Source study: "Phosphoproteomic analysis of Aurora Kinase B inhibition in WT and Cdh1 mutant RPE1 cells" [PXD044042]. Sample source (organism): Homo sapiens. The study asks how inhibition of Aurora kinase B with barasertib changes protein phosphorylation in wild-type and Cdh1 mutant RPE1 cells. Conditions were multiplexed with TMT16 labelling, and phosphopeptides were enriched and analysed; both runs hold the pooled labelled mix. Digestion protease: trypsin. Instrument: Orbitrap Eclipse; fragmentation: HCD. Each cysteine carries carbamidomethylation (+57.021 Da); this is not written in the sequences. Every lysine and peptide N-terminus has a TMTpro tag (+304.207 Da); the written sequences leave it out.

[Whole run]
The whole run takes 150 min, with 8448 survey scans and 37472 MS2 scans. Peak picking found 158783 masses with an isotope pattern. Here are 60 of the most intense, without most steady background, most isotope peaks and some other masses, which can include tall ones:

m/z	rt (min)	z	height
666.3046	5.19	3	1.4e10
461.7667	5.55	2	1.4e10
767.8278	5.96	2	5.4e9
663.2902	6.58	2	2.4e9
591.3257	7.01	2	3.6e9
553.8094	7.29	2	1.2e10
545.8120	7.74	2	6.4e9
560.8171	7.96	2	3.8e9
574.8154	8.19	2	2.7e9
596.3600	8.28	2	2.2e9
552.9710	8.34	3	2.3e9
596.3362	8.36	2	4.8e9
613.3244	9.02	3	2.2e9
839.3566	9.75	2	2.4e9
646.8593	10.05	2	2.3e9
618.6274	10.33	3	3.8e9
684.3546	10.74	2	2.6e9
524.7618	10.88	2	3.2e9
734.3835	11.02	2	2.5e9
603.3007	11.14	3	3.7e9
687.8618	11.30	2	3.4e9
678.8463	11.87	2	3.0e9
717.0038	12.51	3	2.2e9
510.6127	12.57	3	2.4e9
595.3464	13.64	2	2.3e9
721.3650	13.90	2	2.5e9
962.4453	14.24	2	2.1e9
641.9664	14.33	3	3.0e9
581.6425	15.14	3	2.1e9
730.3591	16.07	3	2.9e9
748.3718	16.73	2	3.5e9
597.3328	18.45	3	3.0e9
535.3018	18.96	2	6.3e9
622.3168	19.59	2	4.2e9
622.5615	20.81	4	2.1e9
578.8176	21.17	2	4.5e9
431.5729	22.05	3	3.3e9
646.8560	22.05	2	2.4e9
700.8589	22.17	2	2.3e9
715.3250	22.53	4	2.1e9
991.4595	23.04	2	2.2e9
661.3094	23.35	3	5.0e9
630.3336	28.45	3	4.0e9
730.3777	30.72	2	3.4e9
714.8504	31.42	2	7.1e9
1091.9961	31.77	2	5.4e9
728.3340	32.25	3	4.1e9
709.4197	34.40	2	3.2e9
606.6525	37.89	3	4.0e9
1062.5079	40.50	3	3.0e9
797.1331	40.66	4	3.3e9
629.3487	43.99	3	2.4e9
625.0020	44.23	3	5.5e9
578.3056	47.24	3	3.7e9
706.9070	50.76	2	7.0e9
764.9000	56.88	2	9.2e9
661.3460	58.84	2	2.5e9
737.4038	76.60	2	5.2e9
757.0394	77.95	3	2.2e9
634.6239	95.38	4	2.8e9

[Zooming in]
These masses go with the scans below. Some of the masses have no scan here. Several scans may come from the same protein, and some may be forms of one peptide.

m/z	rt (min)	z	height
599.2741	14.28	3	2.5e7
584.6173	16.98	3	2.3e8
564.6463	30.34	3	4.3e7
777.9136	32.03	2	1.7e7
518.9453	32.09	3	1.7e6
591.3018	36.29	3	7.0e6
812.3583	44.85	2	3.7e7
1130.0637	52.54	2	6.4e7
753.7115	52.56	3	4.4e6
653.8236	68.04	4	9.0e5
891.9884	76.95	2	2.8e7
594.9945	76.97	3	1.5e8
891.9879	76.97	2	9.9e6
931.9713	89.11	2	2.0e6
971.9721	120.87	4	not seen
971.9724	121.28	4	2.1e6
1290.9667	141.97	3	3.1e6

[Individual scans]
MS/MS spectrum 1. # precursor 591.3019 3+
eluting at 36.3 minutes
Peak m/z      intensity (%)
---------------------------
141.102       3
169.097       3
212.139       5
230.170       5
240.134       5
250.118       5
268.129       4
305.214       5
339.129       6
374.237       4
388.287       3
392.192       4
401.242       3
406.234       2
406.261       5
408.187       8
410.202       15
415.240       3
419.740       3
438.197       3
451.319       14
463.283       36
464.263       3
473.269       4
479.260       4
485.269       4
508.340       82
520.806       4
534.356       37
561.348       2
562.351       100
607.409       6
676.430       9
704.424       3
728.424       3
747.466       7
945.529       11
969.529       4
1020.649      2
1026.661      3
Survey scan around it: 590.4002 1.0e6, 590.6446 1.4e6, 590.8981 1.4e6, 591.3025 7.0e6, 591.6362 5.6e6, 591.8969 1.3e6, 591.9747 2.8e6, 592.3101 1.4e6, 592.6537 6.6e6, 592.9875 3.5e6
Annotation: b(3) (562.351), y(2) (508.340), a(3) (534.356), b(2) (463.283), y(1) (451.319), y(4)-H3PO4 (676.430), y(5)-H3PO4 (747.466), y(3) (607.409), tag ion (305.214), b(1) (406.261), y(5)-H3PO4^2+ (374.237), b(5)-H3PO4 (728.424)
Proposed sequence: TGVPS[Phospho]TAS[Phospho]VGK
Confidence: fair, 80%
Other possibilities: TGVPST[Phospho]AS[Phospho]VGK (speculative, 15%)
The site of the modification is ambiguous.
From: Protein ITPRID2 (ITPRID2, P28290)

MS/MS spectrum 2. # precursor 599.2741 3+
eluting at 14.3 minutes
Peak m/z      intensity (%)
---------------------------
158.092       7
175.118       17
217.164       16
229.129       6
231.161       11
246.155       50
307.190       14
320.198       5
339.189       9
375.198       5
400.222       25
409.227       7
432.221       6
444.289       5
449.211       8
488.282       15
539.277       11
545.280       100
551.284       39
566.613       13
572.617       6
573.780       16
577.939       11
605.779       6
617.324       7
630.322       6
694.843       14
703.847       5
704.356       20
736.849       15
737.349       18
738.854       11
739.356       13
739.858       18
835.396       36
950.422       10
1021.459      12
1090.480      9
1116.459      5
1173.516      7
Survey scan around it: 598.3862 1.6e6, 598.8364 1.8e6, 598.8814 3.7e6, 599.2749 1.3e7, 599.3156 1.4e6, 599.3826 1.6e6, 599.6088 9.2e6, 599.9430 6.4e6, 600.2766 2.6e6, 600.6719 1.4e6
Annotation: y(2) (246.155), y(7) (835.396), y(6) (704.356), y(1) (175.118), y(4) (488.282), parent-H3PO4^3+ (566.613), y(9) (1021.459), parent-CH4SO^3+ (577.939), b(1)^2+ (231.161), y(8) (950.422), b(3)-H3PO4^2+ (339.189), y(10)-H3PO4 (1090.480), y(5) (617.324), y(1)-NH3 (158.092), b(8)-H3PO4^2+ (605.779), b(5)-H3PO4^2+ (432.221), y(2)-NH3 (229.129), y(3) (375.198)
Proposed sequence: RM[Oxidation]S[Phospho]ADMSEIEAR
Confidence: firm, 99%
From: Mitogen-activated protein kinase kinase kinase 7 (MAP3K7, O43318)

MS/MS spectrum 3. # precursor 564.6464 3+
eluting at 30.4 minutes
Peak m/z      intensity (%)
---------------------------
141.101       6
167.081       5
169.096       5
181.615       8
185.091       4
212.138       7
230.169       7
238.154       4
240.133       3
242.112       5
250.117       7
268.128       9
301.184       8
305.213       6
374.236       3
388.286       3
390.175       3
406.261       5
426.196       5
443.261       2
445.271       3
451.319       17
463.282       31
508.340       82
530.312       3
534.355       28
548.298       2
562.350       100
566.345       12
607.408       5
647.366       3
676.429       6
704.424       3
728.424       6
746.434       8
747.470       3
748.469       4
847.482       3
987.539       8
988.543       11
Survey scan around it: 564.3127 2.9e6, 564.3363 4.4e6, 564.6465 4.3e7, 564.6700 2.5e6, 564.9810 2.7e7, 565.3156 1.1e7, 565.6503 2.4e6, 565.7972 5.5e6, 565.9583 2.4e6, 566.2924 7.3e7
Annotation: b(3) (562.350), y(2) (508.340), b(2) (463.282), a(3) (534.355), y(1) (451.319), b(5) (746.434), b(8)-H3PO4 (987.539), tag ion (305.213), b(5)-H2O (728.424), y(4)-H3PO4 (676.429), PS-H2O internal (167.081), b(1) (406.261), y(3) (607.408), PS internal (185.091), y(5)-H3PO4 (747.470), y(5)-H3PO4^2+ (374.236), b(2)-H2O (445.271), b(6) (847.482)
Proposed sequence: TGVPSTAS[Phospho]VGK
Confidence: firm, 99%
From: Protein ITPRID2 (ITPRID2, P28290)

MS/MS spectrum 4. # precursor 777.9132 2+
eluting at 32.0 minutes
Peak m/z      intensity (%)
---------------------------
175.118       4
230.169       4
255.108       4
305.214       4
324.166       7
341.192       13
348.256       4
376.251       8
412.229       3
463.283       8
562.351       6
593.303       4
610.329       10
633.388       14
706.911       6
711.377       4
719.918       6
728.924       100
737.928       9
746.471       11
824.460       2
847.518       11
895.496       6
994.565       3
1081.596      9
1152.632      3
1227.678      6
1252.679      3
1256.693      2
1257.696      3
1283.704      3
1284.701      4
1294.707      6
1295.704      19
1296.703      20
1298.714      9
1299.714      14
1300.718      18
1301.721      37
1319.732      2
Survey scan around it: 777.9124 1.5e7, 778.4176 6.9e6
Annotation: parent-H3PO4^2+ (728.924), b(4) (633.388), y(3)-H3PO4 (341.192), b(5) (746.471), b(6) (847.518), y(6)-H3PO4 (610.329), y(11)-H3PO4 (1081.596), b(1) (376.251), b(2) (463.283), y(9)-H3PO4 (895.496), b(3) (562.351), y(1) (175.118), tag ion (305.214), y(7)-H3PO4 (711.377), a(1) (348.256), y(4)-H3PO4 (412.229), y(10)-H3PO4 (994.565), y(8)-H3PO4 (824.460)
Proposed sequence: ASVALTPTAPS[Phospho]R
Confidence: firm, 98%
From: Protein ITPRID2 (ITPRID2, P28290)

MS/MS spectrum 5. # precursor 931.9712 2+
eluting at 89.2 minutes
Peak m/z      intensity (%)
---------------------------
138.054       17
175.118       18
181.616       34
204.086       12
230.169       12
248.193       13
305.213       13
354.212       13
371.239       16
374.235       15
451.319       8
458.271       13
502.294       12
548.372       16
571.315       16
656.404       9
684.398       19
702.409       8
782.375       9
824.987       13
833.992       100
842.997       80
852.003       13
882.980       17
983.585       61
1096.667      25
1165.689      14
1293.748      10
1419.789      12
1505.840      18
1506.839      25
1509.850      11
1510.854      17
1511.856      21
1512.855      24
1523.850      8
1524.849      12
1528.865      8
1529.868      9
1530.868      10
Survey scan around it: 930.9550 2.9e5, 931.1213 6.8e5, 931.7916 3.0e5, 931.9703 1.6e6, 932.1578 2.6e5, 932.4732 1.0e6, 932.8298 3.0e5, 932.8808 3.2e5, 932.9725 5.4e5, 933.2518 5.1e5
Annotation: y(9) (983.585), y(10) (1096.667), y(1) (175.118), parent-H3PO4^2+ (882.980), y(3) (371.239), y(11)-H3PO4 (1165.689), y(3)-NH3 (354.212), y(4) (458.271), tag ion (305.213), b(2)-H3PO4 (502.294), y(12)-H3PO4 (1293.748), b(4)-H3PO4 (782.375)
Proposed sequence: S[Phospho]QS[Phospho]LPTTLLSPVR
Confidence: firm, 98%
From: Protein ITPRID2 (ITPRID2, P28290)

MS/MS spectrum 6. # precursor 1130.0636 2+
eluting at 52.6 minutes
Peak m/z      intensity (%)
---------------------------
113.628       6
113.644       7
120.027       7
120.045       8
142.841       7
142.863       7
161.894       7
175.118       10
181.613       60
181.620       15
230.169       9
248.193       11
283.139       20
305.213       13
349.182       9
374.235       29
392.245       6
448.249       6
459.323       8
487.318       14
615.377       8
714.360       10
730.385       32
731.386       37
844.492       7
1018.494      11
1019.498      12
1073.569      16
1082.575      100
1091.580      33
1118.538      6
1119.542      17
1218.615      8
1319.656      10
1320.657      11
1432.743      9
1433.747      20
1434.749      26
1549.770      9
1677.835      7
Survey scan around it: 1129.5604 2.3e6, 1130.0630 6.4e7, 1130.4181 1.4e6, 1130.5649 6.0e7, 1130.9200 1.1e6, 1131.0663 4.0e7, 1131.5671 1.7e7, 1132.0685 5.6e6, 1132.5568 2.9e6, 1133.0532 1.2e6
Annotation: y(7) (730.385), b(2)-H3PO4 (487.318), tag ion (305.213), y(1) (175.118), y(3) (349.182), b(3)-H3PO4 (615.377), y(11) (1118.538), y(4) (448.249)
Proposed sequence: S[Phospho]IQDLTVTGTEPGQVSSR
Confidence: good, 85%
Other possibilities: something unlisted (speculative, 15%)
From: Mitogen-activated protein kinase kinase kinase 7 (MAP3K7, O43318)

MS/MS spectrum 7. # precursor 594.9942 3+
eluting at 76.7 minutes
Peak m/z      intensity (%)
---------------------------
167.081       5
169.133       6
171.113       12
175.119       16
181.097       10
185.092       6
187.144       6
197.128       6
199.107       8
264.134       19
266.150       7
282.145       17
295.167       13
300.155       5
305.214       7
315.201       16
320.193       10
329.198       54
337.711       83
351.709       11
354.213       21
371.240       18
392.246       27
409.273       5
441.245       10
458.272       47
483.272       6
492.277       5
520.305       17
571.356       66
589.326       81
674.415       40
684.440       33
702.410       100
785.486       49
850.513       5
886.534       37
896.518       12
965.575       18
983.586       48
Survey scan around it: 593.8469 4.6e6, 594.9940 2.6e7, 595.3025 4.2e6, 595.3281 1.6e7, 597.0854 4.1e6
Compared with scan 5, the neutral mass is about 79.97 Da lighter. Recurring here: scan 5's y(1), y(3), y(4) and y(9).
Annotation: b(4)-H3PO4 (702.410), y(5) (571.356), y(7) (785.486), y(9) (983.586), y(4) (458.272), y(8) (886.534), y(6) (684.440), b(1) (392.246), y(3)-NH3 (354.213), y(9)-H2O (965.575), y(3) (371.240), b(2) (520.305), PTT-H2O internal (282.145), y(1) (175.119), PT-CO internal (171.113), PT-H2O internal (181.097), y(4)-NH3 (441.245), PT internal (199.107), tag ion (305.214), PV-CO internal (169.133), SP internal (185.092), PV internal (197.128), PTT internal (300.155), SP-H2O internal (167.081)
Proposed sequence: SQS[Phospho]LPTTLLSPVR
Confidence: firm, 99%
From: Protein ITPRID2 (ITPRID2, P28290)

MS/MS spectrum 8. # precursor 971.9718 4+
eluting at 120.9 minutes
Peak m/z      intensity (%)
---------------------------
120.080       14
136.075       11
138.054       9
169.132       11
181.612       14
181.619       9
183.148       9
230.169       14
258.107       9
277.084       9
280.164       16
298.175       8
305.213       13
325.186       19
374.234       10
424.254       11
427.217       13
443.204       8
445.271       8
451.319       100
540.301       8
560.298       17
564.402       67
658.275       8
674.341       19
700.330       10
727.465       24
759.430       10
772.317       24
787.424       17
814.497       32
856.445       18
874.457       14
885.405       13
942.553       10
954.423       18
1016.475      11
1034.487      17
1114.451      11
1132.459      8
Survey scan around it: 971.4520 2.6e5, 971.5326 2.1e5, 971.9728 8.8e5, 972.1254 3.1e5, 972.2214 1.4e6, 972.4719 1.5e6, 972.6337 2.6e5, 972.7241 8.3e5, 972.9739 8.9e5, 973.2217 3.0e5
Annotation: y(1) (451.319), y(2) (564.402), y(4) (814.497), b(4) (772.317), y(3) (727.465), PLN internal (325.186), b(4)-H3PO4 (674.341), b(6)-H2O (954.423), b(7)-H3PO4 (1034.487), b(5)-H3PO4 (787.424), b(3)-H3PO4 (560.298), SPL-H2O internal (280.164), b(6)-H3PO4 (874.457), tag ion (305.213), EPVT internal (427.217), b(5) (885.405), imm(Y) (136.075), b(7)-H2O (1114.451), PLNV internal (424.254), y(5) (942.553), QE internal (258.107), SPL internal (298.175), b(3) (658.275), b(2)-H3PO4 (445.271), PVTEL internal (540.301), b(7) (1132.459)
Proposed sequence: S[Phospho]ADNLSCPSPLNVMEPVTELM[Oxidation]QEQSYLK
Confidence: tentative, 50%
Other possibilities: S[Phospho]ADNLSCPSPLNVM[Oxidation]EPVTELMQEQSYLK (tentative, 40%)
The site of the modification is ambiguous.
From: Protein ITPRID2 (ITPRID2, P28290)

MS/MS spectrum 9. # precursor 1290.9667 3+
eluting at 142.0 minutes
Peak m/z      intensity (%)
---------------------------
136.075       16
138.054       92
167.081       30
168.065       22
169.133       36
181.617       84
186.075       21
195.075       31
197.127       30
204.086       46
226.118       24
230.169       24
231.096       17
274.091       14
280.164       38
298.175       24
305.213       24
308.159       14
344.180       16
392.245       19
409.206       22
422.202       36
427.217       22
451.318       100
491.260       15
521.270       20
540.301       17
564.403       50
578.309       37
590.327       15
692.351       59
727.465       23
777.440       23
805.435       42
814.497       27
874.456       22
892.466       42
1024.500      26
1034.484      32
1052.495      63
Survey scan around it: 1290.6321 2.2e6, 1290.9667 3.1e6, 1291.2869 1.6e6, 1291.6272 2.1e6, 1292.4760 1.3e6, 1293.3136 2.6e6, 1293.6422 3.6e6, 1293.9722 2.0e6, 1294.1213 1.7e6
Annotation: y(1) (451.318), b(7) (1052.495), b(4) (692.351), y(2) (564.403), b(6) (892.466), b(5) (805.435), PVT-H2O internal (280.164), b(3) (578.309), PV-CO internal (169.133), b(7)-H2O (1034.484), PV internal (197.127), y(4) (814.497), a(7) (1024.500), PVT internal (298.175), tag ion (305.213), a(5) (777.440), y(3) (727.465), b(6)-H2O (874.456), EPVT internal (427.217), b(1) (392.245), TE internal (231.096), PVTEL internal (540.301), imm(Y) (136.075), TEL internal (344.180)
Proposed sequence: SADNLSCPS[Phospho]PLNVMEPVTELMQEQSYLK isolated at M+2
Confidence: fair, 80%
Other possibilities: something unlisted (speculative, 20%)
From: Protein ITPRID2 (ITPRID2, P28290), if the peptide is right

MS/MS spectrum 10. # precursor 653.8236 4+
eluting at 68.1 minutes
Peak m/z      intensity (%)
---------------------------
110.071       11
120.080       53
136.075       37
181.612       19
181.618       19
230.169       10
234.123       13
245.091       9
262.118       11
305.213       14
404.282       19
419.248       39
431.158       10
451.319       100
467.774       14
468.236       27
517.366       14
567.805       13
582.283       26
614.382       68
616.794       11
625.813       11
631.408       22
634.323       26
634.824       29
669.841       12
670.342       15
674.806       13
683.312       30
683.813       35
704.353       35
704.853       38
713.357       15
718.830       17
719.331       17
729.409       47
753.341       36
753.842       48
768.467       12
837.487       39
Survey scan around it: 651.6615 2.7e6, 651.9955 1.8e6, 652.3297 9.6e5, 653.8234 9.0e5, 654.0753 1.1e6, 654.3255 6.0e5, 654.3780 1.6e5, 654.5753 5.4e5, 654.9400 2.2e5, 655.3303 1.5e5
Annotation: y(1) (451.319), y(2) (614.382), imm(F) (120.080), b(11)-H2O^2+ iso1 (753.842), y(3) (729.409), b(5)-H3PO4 (837.487), b(5)-H3PO4^2+ (419.248), imm(Y) (136.075), b(11)-H2O^2+ (753.341), b(9)^2+ iso1 (683.813), b(9)^2+ (683.312), b(9)-H3PO4^2+ iso1 (634.824), b(5)^2+ (468.236), b(9)-H3PO4^2+ (634.323), b(7)^2+ (582.283), b(3) (631.408), b(1) (404.282), b(10)^2+ iso1 (719.331), b(10)^2+ (718.830), b(10)-H3PO4^2+ iso1 (670.342), b(11)-H3PO4^2+ (713.357), b(6)-H3PO4^2+ (467.774), b(2) (517.366), tag ion (305.213), NF-CO internal (234.123), b(4) (768.467), b(10)-H3PO4^2+ (669.841), imm(H) (110.071), b(8)-H2O^2+ (616.794), NF internal (262.118), PMSD internal (431.158)
Proposed sequence: VLNHS[Phospho]PMSDASVNFDYK
Confidence: firm, 99%
From: Chromodomain-helicase-DNA-binding protein 6 (CHD6, Q8TD26)

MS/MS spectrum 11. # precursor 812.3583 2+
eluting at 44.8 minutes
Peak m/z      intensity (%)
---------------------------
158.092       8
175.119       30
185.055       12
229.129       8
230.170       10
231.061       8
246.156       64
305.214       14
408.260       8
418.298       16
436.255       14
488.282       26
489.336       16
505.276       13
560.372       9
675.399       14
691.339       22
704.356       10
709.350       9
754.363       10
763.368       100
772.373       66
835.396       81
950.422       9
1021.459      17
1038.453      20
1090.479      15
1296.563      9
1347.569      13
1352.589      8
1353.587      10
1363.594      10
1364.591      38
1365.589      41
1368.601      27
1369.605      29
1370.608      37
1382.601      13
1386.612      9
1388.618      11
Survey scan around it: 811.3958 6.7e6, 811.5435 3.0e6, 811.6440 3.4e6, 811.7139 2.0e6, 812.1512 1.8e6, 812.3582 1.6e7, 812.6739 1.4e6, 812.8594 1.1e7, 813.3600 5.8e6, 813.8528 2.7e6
Compared with scan 2, the neutral mass is about 172.10 Da lighter. Recurring here: scan 2's y(1), y(2), y(4), y(6), y(7), y(8) and y(9).
Annotation: parent-H3PO4^2+ (763.368), y(7) (835.396), y(2) (246.156), y(1) (175.119), y(4) (488.282), b(4)-H3PO4 (691.339), b(7)-H3PO4 (1038.453), y(9) (1021.459), y(10)-H3PO4 (1090.479), tag ion (305.214), b(1) (436.255), b(2)-H3PO4 (505.276), y(6) (704.356), y(8) (950.422), y(2)-NH3 (229.129), y(1)-NH3 (158.092), a(1) (408.260)
Proposed sequence: MS[Phospho]ADMSEIEAR
Confidence: firm, 99%
From: Mitogen-activated protein kinase kinase kinase 7 (MAP3K7, O43318)

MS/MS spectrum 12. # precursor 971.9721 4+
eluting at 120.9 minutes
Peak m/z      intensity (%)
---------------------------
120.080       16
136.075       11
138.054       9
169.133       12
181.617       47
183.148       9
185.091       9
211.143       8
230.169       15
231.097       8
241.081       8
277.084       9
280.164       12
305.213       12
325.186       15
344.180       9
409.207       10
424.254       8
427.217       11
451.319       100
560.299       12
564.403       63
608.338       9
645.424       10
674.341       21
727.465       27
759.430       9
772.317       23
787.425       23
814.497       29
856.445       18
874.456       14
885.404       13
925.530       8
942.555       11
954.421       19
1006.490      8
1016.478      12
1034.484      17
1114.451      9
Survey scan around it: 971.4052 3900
Annotation: y(1) (451.319), y(2) (564.403), y(4) (814.497), y(3) (727.465), b(5)-H3PO4 (787.425), b(4) (772.317), b(4)-H3PO4 (674.341), b(6)-H2O (954.421), b(7)-H3PO4 (1034.484), PLN internal (325.186), b(6)-H3PO4 (874.456), b(5) (885.404), tag ion (305.213), b(3)-H3PO4 (560.299), EPVT internal (427.217), y(5) (942.555), imm(Y) (136.075), b(7)-H2O (1114.451), PL-CO internal (183.148), TEL internal (344.180), PSPLNV internal (608.338), PS internal (185.091), TE internal (231.097), y(5)-NH3 (925.530), PLNV internal (424.254), PL internal (211.143)
Proposed sequence: S[Phospho]ADNLSCPSPLNVMEPVTELM[Oxidation]QEQSYLK
Confidence: tentative, 50%
Other possibilities: S[Phospho]ADNLSCPSPLNVM[Oxidation]EPVTELMQEQSYLK (speculative, 35%)
The site of the modification is ambiguous.
From: Protein ITPRID2 (ITPRID2, P28290)

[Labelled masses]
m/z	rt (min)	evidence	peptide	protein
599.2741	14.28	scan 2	RM[Oxidation]S[Phospho]ADMSEIEAR	MAP3K7
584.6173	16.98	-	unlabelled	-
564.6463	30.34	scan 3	TGVPSTAS[Phospho]VGK	ITPRID2
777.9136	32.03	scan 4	ASVALTPTAPS[Phospho]R	ITPRID2
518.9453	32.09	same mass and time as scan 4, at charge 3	ASVALTPTAPS[Phospho]R	ITPRID2
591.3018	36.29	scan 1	TGVPS[Phospho]TAS[Phospho]VGK (site uncertain)	ITPRID2
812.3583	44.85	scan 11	MS[Phospho]ADMSEIEAR	MAP3K7
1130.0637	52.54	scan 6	S[Phospho]IQDLTVTGTEPGQVSSR	MAP3K7
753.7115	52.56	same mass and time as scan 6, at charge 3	S[Phospho]IQDLTVTGTEPGQVSSR	MAP3K7
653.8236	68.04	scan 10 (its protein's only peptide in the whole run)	VLNHS[Phospho]PMSDASVNFDYK	CHD6 (rests on one peptide)
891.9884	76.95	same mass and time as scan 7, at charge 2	SQS[Phospho]LPTTLLSPVR	ITPRID2
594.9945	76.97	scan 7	SQS[Phospho]LPTTLLSPVR	ITPRID2
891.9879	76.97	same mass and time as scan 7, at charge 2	SQS[Phospho]LPTTLLSPVR	ITPRID2
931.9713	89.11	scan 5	S[Phospho]QS[Phospho]LPTTLLSPVR	ITPRID2
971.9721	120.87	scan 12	S[Phospho]ADNLSCPSPLNVMEPVTELM[Oxidation]QEQSYLK (site uncertain)	ITPRID2
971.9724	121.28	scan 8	S[Phospho]ADNLSCPSPLNVMEPVTELM[Oxidation]QEQSYLK (site uncertain)	ITPRID2
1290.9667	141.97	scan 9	SADNLSCPS[Phospho]PLNVMEPVTELMQEQSYLK isolated at M+2 (uncertain)	ITPRID2, if the peptide is right

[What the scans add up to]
- Scans 1, 3, 4, 5, 7, 8 and 12: 4 peptides of Protein ITPRID2 (ITPRID2, P28290). These scans cover residues 737-749, 1055-1082, 1127-1137 and 1151-1162 of its 1259 residues. Scan 9 may belong here too.
- Scans 2, 6 and 11: 3 peptides of Mitogen-activated protein kinase kinase kinase 7 (MAP3K7, O43318). These scans cover residues 387-398 and 439-456 of its 606 residues.